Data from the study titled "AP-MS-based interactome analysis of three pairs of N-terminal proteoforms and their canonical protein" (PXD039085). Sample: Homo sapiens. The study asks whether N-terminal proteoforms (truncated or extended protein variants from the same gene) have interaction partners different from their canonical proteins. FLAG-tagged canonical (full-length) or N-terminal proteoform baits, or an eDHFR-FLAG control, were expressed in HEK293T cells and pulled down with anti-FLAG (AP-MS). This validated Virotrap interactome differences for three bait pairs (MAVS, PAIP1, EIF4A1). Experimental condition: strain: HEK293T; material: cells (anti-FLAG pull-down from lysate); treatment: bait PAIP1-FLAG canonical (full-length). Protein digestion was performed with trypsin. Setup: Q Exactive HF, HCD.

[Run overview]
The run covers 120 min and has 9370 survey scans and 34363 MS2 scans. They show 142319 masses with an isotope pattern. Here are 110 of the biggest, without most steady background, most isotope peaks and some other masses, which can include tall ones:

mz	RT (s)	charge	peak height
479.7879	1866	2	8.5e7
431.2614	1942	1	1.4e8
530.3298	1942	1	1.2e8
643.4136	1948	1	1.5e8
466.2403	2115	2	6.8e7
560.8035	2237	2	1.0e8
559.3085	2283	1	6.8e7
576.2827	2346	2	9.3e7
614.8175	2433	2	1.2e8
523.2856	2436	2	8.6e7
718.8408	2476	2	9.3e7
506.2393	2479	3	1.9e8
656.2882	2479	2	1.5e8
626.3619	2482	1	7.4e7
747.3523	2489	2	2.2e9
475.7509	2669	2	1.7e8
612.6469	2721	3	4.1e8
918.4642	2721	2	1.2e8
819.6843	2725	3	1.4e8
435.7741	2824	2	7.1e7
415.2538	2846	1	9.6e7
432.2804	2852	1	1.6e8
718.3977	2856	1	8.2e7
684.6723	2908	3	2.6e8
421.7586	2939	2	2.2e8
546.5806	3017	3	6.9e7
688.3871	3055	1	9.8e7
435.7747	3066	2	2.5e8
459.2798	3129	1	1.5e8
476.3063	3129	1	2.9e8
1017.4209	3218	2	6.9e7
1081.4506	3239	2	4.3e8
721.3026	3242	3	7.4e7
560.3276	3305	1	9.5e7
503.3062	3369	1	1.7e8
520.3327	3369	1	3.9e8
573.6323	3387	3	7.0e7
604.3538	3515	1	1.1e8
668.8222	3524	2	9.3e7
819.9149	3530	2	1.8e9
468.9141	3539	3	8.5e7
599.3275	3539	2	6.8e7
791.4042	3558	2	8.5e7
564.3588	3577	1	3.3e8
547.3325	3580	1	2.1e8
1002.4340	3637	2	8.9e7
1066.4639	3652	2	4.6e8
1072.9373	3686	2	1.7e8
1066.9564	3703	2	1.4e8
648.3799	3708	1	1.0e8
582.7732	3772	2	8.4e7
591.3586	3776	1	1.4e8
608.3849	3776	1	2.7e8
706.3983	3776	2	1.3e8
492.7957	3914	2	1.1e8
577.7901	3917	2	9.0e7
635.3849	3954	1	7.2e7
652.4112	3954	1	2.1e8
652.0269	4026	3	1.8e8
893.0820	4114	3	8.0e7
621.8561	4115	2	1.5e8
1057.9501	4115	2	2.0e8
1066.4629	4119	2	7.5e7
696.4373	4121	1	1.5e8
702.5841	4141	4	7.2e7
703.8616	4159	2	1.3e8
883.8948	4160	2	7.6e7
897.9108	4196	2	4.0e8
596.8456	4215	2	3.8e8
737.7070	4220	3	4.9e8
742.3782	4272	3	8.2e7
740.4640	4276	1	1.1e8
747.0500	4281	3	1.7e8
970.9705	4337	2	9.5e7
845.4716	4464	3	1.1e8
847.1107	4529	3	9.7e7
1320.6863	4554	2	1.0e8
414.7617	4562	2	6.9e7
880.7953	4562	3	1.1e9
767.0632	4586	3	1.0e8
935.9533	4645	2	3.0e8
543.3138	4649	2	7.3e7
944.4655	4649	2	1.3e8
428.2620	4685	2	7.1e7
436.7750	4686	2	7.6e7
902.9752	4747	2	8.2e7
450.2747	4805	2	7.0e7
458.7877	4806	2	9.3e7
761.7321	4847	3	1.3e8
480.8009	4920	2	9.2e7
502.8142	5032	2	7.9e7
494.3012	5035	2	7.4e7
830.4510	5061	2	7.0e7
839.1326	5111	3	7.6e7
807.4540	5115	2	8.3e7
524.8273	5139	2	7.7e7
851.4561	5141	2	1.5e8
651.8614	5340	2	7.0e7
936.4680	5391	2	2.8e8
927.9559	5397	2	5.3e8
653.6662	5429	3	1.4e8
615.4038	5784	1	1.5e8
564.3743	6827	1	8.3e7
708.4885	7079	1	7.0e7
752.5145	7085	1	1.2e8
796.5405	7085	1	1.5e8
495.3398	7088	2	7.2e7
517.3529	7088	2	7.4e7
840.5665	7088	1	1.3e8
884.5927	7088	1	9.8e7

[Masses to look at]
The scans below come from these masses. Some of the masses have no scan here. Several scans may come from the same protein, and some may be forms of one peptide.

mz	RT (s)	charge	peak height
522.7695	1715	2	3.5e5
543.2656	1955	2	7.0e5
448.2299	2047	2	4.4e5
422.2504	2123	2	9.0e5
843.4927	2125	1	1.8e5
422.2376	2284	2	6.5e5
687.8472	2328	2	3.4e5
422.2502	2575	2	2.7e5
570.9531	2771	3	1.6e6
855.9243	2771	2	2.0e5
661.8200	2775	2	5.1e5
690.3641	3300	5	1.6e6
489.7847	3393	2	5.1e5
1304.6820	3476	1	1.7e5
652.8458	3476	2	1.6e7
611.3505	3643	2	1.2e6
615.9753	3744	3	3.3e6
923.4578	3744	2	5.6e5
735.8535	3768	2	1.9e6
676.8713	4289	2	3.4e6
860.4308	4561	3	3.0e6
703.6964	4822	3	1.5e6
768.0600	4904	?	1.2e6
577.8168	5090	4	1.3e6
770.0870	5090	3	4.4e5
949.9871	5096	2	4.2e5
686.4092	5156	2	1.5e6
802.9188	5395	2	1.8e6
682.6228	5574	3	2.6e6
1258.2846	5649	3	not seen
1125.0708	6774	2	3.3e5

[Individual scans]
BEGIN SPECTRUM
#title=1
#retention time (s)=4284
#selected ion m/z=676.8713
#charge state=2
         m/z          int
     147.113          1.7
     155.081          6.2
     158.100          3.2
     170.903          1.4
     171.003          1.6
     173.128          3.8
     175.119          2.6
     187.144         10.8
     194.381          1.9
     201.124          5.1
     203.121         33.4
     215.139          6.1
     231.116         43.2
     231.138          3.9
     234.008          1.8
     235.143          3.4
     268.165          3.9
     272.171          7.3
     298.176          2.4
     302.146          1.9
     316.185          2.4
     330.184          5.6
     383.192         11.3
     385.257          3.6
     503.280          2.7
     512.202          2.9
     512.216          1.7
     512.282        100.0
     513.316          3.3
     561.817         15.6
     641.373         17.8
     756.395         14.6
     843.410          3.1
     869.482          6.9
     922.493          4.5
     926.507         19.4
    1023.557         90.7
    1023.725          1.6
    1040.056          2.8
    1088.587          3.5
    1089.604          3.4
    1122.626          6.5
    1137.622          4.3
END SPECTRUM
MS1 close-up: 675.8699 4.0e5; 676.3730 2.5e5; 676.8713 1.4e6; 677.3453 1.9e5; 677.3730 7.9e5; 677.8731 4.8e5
Candidate peptides:
* MVVPGLDGAQIPR, probability 99%
Protein: Fatty acid synthase (FASN, P49327)
Interpreted peaks: int. PG (155.081) | y1 (175.119) | a2 (203.121) | b2 (231.116) | int. PGL (268.165) | y2 (272.171) | b3 (330.184) | int. PGLD (383.192) | y3 (385.257) | y10-H2O++ (503.280) | y10++ (512.282) | y4 (513.316) | y11++ (561.817) | y6 (641.373) | y7 (756.395) | y8 (869.482) | y9 (926.507) | y10 (1023.557) | y11 (1122.626)

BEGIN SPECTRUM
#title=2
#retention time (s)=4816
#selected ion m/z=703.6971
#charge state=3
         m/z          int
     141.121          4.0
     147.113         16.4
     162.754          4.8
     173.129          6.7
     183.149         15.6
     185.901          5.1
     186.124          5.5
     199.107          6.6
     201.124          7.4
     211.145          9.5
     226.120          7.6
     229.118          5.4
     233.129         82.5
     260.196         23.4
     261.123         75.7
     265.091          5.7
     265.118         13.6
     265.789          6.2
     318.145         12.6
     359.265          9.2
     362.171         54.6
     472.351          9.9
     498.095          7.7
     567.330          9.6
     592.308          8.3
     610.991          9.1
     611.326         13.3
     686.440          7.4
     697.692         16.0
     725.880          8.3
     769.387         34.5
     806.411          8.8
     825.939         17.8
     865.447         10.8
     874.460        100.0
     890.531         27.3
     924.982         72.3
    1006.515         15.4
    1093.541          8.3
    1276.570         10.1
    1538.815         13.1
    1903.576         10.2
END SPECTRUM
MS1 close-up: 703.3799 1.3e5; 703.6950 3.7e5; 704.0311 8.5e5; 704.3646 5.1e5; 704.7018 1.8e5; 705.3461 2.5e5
Candidate peptides:
* PYTPISSDDDKGFVDLVIK, probability 99%
Protein: NADH-cytochrome b5 reductase 3 (CYB5R3, P00387)
Interpreted peaks: y1 (147.113) | int. IS-CO (173.129) | int. PI-CO (183.149) | int. KG (186.124) | int. TP (199.107) | int. IS (201.124) | int. PI (211.145) | int. DL (229.118) | a2 (233.129) | y2 (260.196) | b2 (261.123) | int. YT (265.118) | y3 (359.265) | b3 (362.171) | y4 (472.351) | y10++ (567.330) | y6 (686.440) | precursor-H2O+++ (697.692) | y13++ (725.880) | y14++ (769.387) | y15++ (825.939) | y16-H2O++ (865.447) | y16++ (874.460) | y8 (890.531) | y17++ (924.982) | y18++ (1006.515) | b12 (1276.570)

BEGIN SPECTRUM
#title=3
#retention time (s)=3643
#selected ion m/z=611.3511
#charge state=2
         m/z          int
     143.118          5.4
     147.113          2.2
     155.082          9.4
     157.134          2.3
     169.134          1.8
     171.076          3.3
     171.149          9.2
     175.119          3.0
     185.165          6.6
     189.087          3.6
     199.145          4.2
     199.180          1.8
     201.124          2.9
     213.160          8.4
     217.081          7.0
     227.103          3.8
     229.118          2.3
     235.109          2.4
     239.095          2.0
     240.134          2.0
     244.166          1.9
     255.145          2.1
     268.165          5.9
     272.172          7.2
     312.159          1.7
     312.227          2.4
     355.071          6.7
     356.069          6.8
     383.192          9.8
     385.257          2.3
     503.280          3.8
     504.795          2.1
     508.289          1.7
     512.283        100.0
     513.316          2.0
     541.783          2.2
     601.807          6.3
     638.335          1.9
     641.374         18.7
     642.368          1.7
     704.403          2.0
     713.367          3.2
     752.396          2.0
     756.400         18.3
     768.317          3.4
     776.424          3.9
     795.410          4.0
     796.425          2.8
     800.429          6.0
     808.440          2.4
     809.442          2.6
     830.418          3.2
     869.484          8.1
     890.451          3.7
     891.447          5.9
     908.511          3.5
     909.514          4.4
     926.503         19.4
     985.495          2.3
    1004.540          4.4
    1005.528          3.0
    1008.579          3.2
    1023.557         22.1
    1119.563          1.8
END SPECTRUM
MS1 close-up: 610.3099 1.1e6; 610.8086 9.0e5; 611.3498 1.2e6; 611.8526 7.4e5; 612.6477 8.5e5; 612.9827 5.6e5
Against scan 1, the neutral mass is about 131.04 Da lighter. Shared peaks include that scan's y3, y4, y6, y7, y8, y9, y10 and y10++. Shifted by that mass: scan 1's b3 to 199.145 (b2 here).
Candidate peptides:
* VVPGLDGAQIPR, probability 99%
Protein: Fatty acid synthase (FASN, P49327)
Interpreted peaks: int. PG (155.082) | a2 (171.149) | y1 (175.119) | b2 (199.145) | int. LD-CO (201.124) | int. LD (229.118) | y2-NH3 (255.145) | int. PGL (268.165) | y2 (272.172) | int. PGLD (383.192) | y3 (385.257) | y10-H2O++ (503.280) | y10++ (512.283) | y4 (513.316) | y6 (641.374) | y7 (756.400) | y8 (869.484) | y9 (926.503) | y10 (1023.557)

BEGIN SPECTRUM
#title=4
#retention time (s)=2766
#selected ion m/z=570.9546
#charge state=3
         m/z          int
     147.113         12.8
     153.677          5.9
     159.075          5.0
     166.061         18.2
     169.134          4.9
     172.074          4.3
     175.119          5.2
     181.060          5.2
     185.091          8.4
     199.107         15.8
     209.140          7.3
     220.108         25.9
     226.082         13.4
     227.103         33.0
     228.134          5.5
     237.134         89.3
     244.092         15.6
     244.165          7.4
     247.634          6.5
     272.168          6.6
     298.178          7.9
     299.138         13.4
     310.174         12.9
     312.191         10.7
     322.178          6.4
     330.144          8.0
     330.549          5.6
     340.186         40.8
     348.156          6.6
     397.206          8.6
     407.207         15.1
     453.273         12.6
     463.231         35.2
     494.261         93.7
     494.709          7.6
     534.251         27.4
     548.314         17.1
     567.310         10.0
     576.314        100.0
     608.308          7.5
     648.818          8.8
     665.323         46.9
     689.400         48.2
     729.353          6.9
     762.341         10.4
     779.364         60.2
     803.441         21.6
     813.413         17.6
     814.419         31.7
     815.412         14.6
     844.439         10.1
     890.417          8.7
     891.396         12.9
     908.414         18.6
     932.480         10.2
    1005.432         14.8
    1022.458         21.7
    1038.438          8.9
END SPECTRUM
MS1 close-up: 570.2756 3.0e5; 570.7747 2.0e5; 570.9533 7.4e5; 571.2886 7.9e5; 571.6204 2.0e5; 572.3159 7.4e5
Candidate peptides:
* VHPEIINENGNPSYK, probability 99%
Protein: Thioredoxin domain-containing protein 12 (TXNDC12, O95881)
Interpreted peaks: y1 (147.113) | int. PS (185.091) | y3++ (199.107) | a2 (209.140) | int. NE-H2O (226.082) | int. PE (227.103) | int. IN (228.134) | b2 (237.134) | int. NE (244.092) | y4++ (247.634) | y2 (310.174) | int. PEI-H2O (322.178) | int. PSY-H2O (330.144) | int. PEI (340.186) | int. PSY (348.156) | y3 (397.206) | int. PEII (453.273) | b4 (463.231) | y4 (494.261) | int. PEIIN (567.310) | b5 (576.314) | y5 (608.308) | b12-H2O++ (648.818) | y6 (665.323) | b6 (689.400) | y13-NH3++ (729.353) | y7-NH3 (762.341) | y7 (779.364) | b7 (803.441) | y8-H2O (890.417) | y8-NH3 (891.396) | y8 (908.414) | b8 (932.480) | y9-NH3 (1005.432) | y9 (1022.458)

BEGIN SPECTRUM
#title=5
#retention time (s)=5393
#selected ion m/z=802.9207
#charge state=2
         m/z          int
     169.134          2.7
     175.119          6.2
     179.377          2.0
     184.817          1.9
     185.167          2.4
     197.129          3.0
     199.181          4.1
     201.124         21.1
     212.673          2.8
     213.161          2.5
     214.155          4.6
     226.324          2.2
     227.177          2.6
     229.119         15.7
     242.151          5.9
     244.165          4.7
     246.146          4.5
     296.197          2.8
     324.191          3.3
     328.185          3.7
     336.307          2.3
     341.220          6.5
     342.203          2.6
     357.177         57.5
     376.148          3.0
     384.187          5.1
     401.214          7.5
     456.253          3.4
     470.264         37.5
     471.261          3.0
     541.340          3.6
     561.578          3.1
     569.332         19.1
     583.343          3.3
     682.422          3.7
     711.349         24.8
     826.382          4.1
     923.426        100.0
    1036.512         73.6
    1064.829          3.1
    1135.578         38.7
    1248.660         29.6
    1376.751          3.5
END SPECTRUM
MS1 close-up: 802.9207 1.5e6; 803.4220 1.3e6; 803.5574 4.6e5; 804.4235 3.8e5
Candidate peptides:
* DLQLVLPDYFPER, probability 99%
Protein: BTB/POZ domain-containing protein KCTD12 (KCTD12, Q96CX2)
Interpreted peaks: y1 (175.119) | int. LV-CO (185.167) | a2 (201.124) | int. LV (213.161) | int. LQ-CO (214.155) | b2 (229.119) | int. LQ (242.151) | int. QLV (341.220) | b3 (357.177) | y3-NH3 (384.187) | y3 (401.214) | b4 (470.264) | a5 (541.340) | b5 (569.332) | b6 (682.422) | y5 (711.349) | y6 (826.382) | y7 (923.426) | y8 (1036.512) | y9 (1135.578) | y10 (1248.660)

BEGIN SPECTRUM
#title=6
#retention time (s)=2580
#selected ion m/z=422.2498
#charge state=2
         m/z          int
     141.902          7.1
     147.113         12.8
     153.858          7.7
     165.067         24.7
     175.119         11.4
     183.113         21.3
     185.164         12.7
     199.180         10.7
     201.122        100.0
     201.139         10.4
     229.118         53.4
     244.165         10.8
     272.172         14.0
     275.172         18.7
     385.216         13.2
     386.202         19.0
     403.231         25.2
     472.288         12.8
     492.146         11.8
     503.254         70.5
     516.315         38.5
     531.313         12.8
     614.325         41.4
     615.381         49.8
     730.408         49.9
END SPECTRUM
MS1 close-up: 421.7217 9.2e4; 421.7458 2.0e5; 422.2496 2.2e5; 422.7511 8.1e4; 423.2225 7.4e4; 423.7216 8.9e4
Candidate peptides:
* LDVIQAGK, probability 99%
Protein: DnaJ homolog subfamily C member 8 (DNAJC8, O75937)
Interpreted peaks: y1 (147.113) | a2 (201.122) | b2 (229.118) | y3 (275.172) | y4-H2O (385.216) | y4-NH3 (386.202) | y4 (403.231) | y5 (516.315) | y6 (615.381) | y7 (730.408)

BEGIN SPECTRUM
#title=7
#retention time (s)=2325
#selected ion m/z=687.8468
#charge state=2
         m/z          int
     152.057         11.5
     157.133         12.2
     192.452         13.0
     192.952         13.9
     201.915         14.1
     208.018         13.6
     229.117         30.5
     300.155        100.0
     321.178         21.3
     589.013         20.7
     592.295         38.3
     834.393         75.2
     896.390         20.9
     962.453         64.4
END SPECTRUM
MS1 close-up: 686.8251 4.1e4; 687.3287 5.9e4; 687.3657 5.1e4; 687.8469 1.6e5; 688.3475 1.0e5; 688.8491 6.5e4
Candidate peptides:
* LDALQNQAEASSK, probability 99%
Protein: Heat shock protein 75 kDa, mitochondrial (TRAP1, Q12931)
Interpreted peaks: b2 (229.117) | b3 (300.155) | y3 (321.178) | y6 (592.295) | y8 (834.393) | y9 (962.453)

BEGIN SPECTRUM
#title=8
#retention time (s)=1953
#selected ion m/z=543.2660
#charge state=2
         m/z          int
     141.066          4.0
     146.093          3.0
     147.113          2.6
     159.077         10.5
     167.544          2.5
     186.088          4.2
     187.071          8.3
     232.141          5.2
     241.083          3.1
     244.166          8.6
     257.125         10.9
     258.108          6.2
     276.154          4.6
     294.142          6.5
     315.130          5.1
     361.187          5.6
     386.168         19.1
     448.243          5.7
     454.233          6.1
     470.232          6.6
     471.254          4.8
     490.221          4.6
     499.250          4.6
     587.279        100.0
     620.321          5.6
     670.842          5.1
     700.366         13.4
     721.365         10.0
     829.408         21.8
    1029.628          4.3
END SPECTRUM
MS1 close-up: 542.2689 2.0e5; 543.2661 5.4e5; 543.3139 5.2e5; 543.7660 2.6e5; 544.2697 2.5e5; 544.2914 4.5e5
Candidate peptides:
* AGQEIPEEGR, probability 99%
Protein: WW domain-binding protein 11 (WBP11, Q9Y2W2)
Interpreted peaks: int. EG-CO (159.077) | int. GQ (186.088) | int. EG (187.071) | y2 (232.141) | b3 (257.125) | int. QE (258.108) | y5++ (294.142) | int. GQE (315.130) | y3 (361.187) | b4 (386.168) | y8-H2O++ (470.232) | a5 (471.254) | y4 (490.221) | b5 (499.250) | y5 (587.279) | y6 (700.366) | y7 (829.408)

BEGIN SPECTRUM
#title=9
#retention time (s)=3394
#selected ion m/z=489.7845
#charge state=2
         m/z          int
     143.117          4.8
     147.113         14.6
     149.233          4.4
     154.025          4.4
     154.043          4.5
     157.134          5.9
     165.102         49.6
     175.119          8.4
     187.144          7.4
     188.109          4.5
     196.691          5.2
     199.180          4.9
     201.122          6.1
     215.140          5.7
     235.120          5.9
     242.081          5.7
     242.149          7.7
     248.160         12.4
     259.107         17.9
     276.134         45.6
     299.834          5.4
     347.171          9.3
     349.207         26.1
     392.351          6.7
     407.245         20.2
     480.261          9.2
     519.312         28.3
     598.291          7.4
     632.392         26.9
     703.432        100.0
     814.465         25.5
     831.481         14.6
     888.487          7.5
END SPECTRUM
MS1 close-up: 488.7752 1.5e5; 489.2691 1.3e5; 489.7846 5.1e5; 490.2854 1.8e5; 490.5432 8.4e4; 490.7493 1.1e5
Candidate peptides:
* FQALGITTK, probability 99%
Protein: Large ribosomal subunit protein uL10 (RPLP0, P05388) (or a close relative)
Interpreted peaks: y1 (147.113) | int. IT-CO (187.144) | int. IT (215.140) | int. ALG (242.149) | y2 (248.160) | b2-NH3 (259.107) | b2 (276.134) | b3 (347.171) | y3 (349.207) | y8-H2O++ (407.245) | y5 (519.312) | y6 (632.392) | y7 (703.432) | y8-NH3 (814.465) | y8 (831.481)

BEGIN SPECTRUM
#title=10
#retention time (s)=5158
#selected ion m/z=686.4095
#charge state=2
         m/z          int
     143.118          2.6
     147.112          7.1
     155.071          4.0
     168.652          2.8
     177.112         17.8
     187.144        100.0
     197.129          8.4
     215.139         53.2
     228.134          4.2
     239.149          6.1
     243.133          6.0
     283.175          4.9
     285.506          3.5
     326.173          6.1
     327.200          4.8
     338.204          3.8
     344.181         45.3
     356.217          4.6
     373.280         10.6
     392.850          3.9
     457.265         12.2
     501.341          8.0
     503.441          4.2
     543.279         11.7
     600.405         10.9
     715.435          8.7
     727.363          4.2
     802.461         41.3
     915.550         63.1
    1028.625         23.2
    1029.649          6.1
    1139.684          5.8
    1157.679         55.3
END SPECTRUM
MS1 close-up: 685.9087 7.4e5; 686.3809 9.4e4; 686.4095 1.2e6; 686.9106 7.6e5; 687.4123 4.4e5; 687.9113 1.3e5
Candidate peptides:
* TIEILSDVQLIK, probability 99%
Protein: Large ribosomal subunit protein uL10 (RPLP0, P05388) (or a close relative)
Interpreted peaks: y1 (147.112) | a2 (187.144) | b2-H2O (197.129) | b2 (215.139) | int. VQ (228.134) | int. IE (243.133) | b3-H2O (326.173) | int. IEI-H2O (338.204) | b3 (344.181) | int. IEI (356.217) | y3 (373.280) | b4 (457.265) | y4 (501.341) | y5 (600.405) | y6 (715.435) | y7 (802.461) | y8 (915.550) | y9 (1028.625) | y10 (1157.679)

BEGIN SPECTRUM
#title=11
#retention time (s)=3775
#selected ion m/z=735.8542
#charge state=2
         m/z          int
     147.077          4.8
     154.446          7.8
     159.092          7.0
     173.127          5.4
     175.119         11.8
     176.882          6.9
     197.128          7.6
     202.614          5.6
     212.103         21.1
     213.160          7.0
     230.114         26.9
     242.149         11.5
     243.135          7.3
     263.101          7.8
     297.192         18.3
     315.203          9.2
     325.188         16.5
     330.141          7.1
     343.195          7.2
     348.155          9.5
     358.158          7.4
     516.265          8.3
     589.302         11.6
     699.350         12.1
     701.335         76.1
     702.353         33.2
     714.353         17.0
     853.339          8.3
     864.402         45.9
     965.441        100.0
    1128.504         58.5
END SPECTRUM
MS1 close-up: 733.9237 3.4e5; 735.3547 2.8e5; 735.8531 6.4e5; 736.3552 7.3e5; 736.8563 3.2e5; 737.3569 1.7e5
Candidate peptides:
* AGTLYTYPENWR, probability 99%
Protein: Elongation factor 1-gamma (EEF1G, P26641)
Interpreted peaks: imm W (159.092) | y1 (175.119) | b3-H2O (212.103) | b3 (230.114) | a4 (315.203) | b4-H2O (325.188) | b4 (343.195) | b6-H2O (589.302) | y5 (701.335) | y6 (864.402) | y7 (965.441) | y8 (1128.504)

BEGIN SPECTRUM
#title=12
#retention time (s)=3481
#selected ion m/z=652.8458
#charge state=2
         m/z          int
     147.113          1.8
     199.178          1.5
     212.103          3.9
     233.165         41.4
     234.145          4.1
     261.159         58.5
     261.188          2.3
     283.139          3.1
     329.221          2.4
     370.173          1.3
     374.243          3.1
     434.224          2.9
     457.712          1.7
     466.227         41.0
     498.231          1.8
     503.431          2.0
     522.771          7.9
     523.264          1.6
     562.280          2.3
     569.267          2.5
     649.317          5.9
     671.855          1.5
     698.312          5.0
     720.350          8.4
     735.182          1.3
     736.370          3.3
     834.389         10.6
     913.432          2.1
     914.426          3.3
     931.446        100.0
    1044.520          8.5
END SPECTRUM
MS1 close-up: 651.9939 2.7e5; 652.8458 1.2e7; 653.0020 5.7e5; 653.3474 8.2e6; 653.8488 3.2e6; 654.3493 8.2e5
Candidate peptides:
* FLIPNASQAESK, probability 99%
Protein: 14-3-3 protein zeta/delta (YWHAZ, P63104)
Interpreted peaks: y1 (147.113) | int. PN (212.103) | a2 (233.165) | y2 (234.145) | b2 (261.159) | int. PNA (283.139) | int. PNAS (370.173) | b3 (374.243) | y4 (434.224) | y9-NH3++ (457.712) | y9++ (466.227) | int. PNASQ (498.231) | y10++ (522.771) | y5 (562.280) | int. PNASQA (569.267) | y6 (649.317) | y7 (720.350) | y8 (834.389) | y9-H2O (913.432) | y9-NH3 (914.426) | y9 (931.446) | y10 (1044.520)

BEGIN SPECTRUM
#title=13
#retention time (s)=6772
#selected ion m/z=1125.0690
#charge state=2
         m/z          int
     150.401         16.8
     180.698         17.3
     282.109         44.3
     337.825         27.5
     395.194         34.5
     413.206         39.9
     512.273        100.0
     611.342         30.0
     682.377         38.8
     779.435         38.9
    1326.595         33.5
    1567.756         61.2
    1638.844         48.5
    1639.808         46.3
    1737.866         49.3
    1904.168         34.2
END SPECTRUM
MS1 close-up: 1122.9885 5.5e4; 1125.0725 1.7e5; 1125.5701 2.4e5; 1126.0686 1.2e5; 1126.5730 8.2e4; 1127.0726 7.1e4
Candidate peptides:
* DPSLVVAGEALDALFDVFADGK, probability 60%
Protein: HEAT repeat-containing protein 3 (HEATR3, Q7Z4Q2), if the peptide is right
Interpreted peaks: b3-H2O (282.109) | b4-H2O (395.194) | b4 (413.206) | b5 (512.273) | b6 (611.342) | b7 (682.377) | y15 (1567.756) | y17 (1737.866)

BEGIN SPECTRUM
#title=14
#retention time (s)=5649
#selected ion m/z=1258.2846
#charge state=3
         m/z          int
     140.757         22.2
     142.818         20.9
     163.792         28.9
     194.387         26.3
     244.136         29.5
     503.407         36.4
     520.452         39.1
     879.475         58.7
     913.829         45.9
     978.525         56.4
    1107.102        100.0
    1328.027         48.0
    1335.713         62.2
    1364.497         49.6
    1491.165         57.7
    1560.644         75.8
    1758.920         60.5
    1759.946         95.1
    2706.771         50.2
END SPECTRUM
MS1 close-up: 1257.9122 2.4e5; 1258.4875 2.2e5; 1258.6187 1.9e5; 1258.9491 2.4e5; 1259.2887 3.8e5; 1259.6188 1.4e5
Candidate peptides:
* GLPNGGGGGGGSGSSSSSAEPPLFPDIVELNVGGQVYVTR, probability 60%
Protein: BTB/POZ domain-containing protein KCTD12 (KCTD12, Q96CX2), if the peptide is right
Interpreted peaks: y8 (879.475) | y9 (978.525) | y20++ (1107.102) | b20 (1560.644) | y16 (1758.920)

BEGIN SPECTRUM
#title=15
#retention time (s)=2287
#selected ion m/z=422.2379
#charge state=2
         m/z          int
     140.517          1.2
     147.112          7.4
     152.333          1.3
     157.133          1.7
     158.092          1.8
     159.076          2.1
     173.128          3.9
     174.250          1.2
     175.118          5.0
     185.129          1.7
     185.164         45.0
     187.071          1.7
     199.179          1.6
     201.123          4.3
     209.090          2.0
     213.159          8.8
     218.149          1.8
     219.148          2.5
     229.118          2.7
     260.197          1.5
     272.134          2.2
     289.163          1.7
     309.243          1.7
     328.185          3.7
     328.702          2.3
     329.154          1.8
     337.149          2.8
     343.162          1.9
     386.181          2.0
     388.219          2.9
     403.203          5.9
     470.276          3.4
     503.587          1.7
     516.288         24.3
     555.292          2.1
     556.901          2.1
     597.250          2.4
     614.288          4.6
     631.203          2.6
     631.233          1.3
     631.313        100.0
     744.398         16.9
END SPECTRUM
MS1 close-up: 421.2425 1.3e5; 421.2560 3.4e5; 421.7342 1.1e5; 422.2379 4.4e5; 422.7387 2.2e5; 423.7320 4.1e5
Candidate peptides:
* VIDLNNR, probability 99%
Protein: Splicing factor U2AF 35 kDa subunit (U2AF1, Q01081)
Interpreted peaks: y1-NH3 (158.092) | y1 (175.118) | a2 (185.164) | int. ID-CO (201.123) | b2 (213.159) | int. ID (229.118) | y2-NH3 (272.134) | y2 (289.163) | b3 (328.185) | int. DLN (343.162) | y3-NH3 (386.181) | y3 (403.203) | y4 (516.288) | y5-NH3 (614.288) | y5 (631.313) | y6 (744.398)

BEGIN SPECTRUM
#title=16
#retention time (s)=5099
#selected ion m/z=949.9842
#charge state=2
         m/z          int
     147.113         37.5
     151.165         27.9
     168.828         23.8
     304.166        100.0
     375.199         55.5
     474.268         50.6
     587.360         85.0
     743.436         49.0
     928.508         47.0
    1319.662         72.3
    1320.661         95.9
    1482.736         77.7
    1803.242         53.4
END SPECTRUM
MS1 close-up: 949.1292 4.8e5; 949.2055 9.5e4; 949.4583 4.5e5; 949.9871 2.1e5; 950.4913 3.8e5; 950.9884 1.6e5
Candidate peptides:
* GVFLYFEDNAGVIVNNK, probability 99%
Protein: Large ribosomal subunit protein uL14 (RPL23, P62829)
Interpreted peaks: y1 (147.113) | b3 (304.166) | y3 (375.199) | y4 (474.268) | y7 (743.436) | y12 (1319.662) | y12 isotope (1320.661) | y13 (1482.736)

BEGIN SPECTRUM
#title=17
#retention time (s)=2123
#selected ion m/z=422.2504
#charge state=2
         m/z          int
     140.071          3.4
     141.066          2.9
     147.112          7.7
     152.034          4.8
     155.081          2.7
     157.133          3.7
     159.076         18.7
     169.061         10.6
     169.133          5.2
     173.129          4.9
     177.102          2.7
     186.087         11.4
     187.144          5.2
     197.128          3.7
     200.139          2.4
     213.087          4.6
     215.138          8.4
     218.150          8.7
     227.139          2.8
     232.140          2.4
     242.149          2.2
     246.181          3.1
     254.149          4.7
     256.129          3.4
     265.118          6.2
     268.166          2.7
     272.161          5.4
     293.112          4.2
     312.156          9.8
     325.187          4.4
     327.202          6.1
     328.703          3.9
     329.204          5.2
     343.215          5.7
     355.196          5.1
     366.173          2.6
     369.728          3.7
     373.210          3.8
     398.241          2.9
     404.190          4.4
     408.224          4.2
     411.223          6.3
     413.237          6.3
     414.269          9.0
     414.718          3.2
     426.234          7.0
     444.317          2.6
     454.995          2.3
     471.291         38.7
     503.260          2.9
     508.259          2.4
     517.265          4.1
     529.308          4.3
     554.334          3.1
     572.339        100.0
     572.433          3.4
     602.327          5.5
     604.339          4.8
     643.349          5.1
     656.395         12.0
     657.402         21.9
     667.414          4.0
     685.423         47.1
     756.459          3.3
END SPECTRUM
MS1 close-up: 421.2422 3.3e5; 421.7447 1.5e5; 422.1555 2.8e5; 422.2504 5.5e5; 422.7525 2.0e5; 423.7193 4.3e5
Candidate peptides:
* SAITGPVAK, probability 99%
Protein: Large ribosomal subunit protein uL14 (RPL23, P62829)
Interpreted peaks: b2-H2O (141.066) | y1 (147.112) | int. GP (155.081) | b2 (159.076) | int. PV-CO (169.133) | int. IT-CO (187.144) | int. PV (197.128) | y2-H2O (200.139) | int. IT (215.138) | y2 (218.150) | b3-H2O (254.149) | int. TGP (256.129) | int. PVA (268.166) | b3 (272.161) | int. GPVA (325.187) | y7++ (343.215) | b4-H2O (355.196) | y8-H2O++ (369.728) | b4 (373.210) | y4 (414.269) | y5 (471.291) | y6-H2O (554.334) | y6 (572.339) | y7-H2O (667.414) | y7 (685.423) | y8 (756.459)

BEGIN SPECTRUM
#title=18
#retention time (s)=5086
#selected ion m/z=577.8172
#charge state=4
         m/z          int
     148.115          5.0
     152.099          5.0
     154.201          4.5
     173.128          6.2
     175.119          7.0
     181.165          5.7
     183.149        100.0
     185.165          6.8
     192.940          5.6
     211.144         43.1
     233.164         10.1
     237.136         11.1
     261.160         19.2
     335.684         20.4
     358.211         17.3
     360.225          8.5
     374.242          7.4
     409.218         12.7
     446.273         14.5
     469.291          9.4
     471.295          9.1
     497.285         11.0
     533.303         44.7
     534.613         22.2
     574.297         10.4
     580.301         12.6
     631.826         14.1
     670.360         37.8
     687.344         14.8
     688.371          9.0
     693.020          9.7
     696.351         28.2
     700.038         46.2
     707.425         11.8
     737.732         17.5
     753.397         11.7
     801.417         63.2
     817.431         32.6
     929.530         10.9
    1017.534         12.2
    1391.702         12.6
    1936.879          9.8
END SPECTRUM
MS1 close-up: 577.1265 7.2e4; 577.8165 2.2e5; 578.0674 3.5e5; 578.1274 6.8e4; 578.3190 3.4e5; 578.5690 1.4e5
Candidate peptides:
* PLFLVHPIEGSTTVFHSLASR, probability 99%
Protein: Fatty acid synthase (FASN, P49327)
Interpreted peaks: y1 (175.119) | a2 (183.149) | b2 (211.144) | int. LF-CO (233.164) | int. VH (237.136) | int. LF (261.160) | y6++ (335.684) | b3 (358.211) | int. FLV (360.225) | int. LFL (374.242) | y7++ (409.218) | y4 (446.273) | b4 (471.295) | int. FLVH (497.285) | y5 (533.303) | y15+++ (534.613) | y16+++ (580.301) | y12++ (631.826) | y6 (670.360) | y13-H2O++ (687.344) | y13++ (696.351) | y19+++ (700.038) | b6 (707.425) | y20+++ (737.732) | y15++ (801.417) | y7 (817.431)

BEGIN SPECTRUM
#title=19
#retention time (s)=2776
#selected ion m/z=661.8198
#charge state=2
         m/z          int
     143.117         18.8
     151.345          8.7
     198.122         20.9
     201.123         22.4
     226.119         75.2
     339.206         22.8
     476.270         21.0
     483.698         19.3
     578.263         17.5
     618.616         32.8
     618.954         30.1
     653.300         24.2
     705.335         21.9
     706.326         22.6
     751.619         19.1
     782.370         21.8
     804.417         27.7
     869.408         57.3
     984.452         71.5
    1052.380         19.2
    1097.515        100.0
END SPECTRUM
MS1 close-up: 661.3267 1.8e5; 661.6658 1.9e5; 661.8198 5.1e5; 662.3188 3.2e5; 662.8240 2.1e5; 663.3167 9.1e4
Candidate peptides:
* PQLDSTSFANSR, probability 90%
Protein: Fatty acid synthase (FASN, P49327)
Interpreted peaks: a2 (198.122) | b2 (226.119) | b3 (339.206) | precursor-NH3++ (653.300) | y7 (782.370) | y8 (869.408) | y9 (984.452) | y10 (1097.515)

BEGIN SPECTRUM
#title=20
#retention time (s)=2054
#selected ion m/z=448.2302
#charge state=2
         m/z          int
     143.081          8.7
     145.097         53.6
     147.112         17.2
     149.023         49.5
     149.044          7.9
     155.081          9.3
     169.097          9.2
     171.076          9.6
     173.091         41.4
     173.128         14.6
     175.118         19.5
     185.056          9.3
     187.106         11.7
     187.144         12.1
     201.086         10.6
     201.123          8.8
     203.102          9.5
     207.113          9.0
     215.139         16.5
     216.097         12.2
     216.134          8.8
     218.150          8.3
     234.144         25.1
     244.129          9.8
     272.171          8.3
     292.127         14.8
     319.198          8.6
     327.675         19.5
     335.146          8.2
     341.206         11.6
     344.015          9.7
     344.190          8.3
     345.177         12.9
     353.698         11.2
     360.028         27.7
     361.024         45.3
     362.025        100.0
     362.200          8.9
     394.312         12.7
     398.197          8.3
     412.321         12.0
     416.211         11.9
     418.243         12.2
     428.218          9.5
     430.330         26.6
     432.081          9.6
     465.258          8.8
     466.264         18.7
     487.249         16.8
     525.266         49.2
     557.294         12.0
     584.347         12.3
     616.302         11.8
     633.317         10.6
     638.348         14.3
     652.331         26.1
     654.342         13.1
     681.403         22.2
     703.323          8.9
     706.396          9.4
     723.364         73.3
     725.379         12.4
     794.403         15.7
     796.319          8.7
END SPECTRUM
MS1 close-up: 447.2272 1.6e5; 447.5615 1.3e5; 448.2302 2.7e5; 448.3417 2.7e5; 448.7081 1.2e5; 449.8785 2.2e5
Candidate peptides:
* TAAADFTAK, probability 99%
Protein: Serine-threonine kinase receptor-associated protein (STRAP, Q9Y3F4)
Interpreted peaks: a2 (145.097) | y1 (147.112) | b2-H2O (155.081) | b2 (173.091) | y2-NH3 (201.123) | a3 (216.134) | y2 (218.150) | b3 (244.129) | y3 (319.198) | y4 (466.264) | y6 (652.331) | y7 (723.364) | y8 (794.403)

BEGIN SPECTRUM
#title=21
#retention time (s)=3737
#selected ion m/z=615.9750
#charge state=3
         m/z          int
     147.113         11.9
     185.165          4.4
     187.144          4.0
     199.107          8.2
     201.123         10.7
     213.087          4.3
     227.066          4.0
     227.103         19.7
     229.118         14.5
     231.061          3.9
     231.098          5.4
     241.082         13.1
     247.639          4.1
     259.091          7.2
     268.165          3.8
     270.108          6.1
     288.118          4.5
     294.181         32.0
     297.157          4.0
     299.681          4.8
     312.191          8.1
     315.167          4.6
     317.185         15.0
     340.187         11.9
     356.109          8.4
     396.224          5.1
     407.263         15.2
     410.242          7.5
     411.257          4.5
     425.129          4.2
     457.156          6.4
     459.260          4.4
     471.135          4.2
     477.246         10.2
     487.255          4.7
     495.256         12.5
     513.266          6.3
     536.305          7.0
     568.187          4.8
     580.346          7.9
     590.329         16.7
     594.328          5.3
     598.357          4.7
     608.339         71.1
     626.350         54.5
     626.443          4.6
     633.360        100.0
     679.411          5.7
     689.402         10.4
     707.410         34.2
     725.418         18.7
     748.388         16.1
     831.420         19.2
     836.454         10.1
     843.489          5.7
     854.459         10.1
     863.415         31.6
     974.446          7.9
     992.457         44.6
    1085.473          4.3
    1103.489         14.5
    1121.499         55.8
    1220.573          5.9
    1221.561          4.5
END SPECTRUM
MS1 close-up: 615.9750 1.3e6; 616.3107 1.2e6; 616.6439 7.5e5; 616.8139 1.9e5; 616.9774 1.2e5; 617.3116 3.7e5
Candidate peptides:
* EGKPTIVEEDDPELFK, probability 99%
Protein: DnaJ homolog subfamily C member 8 (DNAJC8, O75937)
Interpreted peaks: y1 (147.113) | int. PT (199.107) | int. VE-CO (201.123) | int. DP (213.087) | int. PE (227.103) | int. VE (229.118) | int. DD (231.061) | int. EE-CO (231.098) | int. EE-H2O (241.082) | int. EE (259.091) | y2 (294.181) | b3-H2O (297.157) | int. PTI (312.191) | b3 (315.167) | y5++ (317.185) | int. PEL (340.187) | y3 (407.263) | int. PTIV (411.257) | int. EDDP (457.156) | int. PELF (487.255) | b5-H2O (495.256) | b5 (513.266) | y4 (536.305) | a6 (598.357) | b6-H2O (608.339) | b6 (626.350) | y5 (633.360) | b7-H2O (707.410) | b7 (725.418) | y6 (748.388) | b8-H2O (836.454) | b8 (854.459) | y7 (863.415) | y8-H2O (974.446) | y8 (992.457) | y9-H2O (1103.489) | y9 (1121.499) | y10 (1220.573)

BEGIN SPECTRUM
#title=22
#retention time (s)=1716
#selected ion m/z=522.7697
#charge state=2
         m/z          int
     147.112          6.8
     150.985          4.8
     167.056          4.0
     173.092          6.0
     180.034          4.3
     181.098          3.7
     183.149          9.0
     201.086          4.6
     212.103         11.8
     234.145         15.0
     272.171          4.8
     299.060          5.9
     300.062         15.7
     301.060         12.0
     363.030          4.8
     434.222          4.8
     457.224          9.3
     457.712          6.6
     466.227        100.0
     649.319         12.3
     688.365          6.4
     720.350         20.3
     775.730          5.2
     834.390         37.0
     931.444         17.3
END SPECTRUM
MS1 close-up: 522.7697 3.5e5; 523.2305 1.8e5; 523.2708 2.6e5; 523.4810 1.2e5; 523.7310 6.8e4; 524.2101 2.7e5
Relative to scan 12, this peptide measures about 260.15 Da lighter. Recurring here: scan 12's y1, y2, y4, y6, y7, y8, y9 and y9++.
Candidate peptides:
* IPNASQAESK, probability 99%
Protein: 14-3-3 protein zeta/delta (YWHAZ, P63104)
Interpreted peaks: y1 (147.112) | int. AE-CO (173.092) | a2 (183.149) | int. AE (201.086) | int. PN (212.103) | y2 (234.145) | y4 (434.222) | y9-H2O++ (457.224) | y9-NH3++ (457.712) | y9++ (466.227) | y6 (649.319) | y7 (720.350) | y8 (834.390) | y9 (931.444)

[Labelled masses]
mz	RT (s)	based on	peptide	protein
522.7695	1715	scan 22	IPNASQAESK	YWHAZ
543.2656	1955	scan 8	AGQEIPEEGR	WBP11
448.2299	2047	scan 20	TAAADFTAK	STRAP
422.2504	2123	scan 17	SAITGPVAK	RPL23
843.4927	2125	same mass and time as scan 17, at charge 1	SAITGPVAK	RPL23
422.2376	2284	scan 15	VIDLNNR	U2AF1
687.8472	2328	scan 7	LDALQNQAEASSK	TRAP1
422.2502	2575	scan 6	LDVIQAGK	DNAJC8
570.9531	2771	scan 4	VHPEIINENGNPSYK	TXNDC12
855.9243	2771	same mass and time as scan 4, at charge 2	VHPEIINENGNPSYK	TXNDC12
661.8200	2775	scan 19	PQLDSTSFANSR	FASN
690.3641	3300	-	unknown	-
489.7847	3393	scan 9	FQALGITTK	RPLP0 (or a close relative)
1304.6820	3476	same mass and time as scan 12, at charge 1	FLIPNASQAESK	YWHAZ
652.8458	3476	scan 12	FLIPNASQAESK	YWHAZ
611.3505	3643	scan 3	VVPGLDGAQIPR	FASN
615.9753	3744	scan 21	EGKPTIVEEDDPELFK	DNAJC8
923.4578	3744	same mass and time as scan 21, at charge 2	EGKPTIVEEDDPELFK	DNAJC8
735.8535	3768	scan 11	AGTLYTYPENWR	EEF1G
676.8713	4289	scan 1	MVVPGLDGAQIPR	FASN
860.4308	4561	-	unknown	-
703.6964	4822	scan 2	PYTPISSDDDKGFVDLVIK	CYB5R3
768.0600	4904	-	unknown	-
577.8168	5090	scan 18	PLFLVHPIEGSTTVFHSLASR	FASN
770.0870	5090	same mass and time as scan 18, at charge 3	PLFLVHPIEGSTTVFHSLASR	FASN
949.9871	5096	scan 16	GVFLYFEDNAGVIVNNK	RPL23
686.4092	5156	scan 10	TIEILSDVQLIK	RPLP0 (or a close relative)
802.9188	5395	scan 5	DLQLVLPDYFPER	KCTD12
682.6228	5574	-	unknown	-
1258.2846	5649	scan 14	GLPNGGGGGGGSGSSSSSAEPPLFPDIVELNVGGQVYVTR (uncertain)	KCTD12, if the peptide is right
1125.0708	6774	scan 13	DPSLVVAGEALDALFDVFADGK (uncertain)	HEATR3, if the peptide is right

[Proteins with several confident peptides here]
- Scans 1, 3, 18 and 19: 4 peptides of Fatty acid synthase (FASN, P49327). These scans cover residues 1159-1171, 1713-1724 and 2243-2263 of its 2511 residues.
- Scans 6 and 21: 2 peptides of DnaJ homolog subfamily C member 8 (DNAJC8, O75937). These scans cover residues 120-127 and 144-159 of its 253 residues.
- Scans 9 and 10: 2 peptides of Large ribosomal subunit protein uL10 (RPLP0, P05388). These scans cover residues 138-146 and 151-162 of its 317 residues. Each could also come from a close relative.
- Scans 12 and 22: 2 peptides of 14-3-3 protein zeta/delta (YWHAZ, P63104). These scans cover residues 104-115 of its 245 residues.
- Scans 16 and 17: 2 peptides of Large ribosomal subunit protein uL14 (RPL23, P62829). These scans cover residues 93-109 and 115-123 of its 140 residues.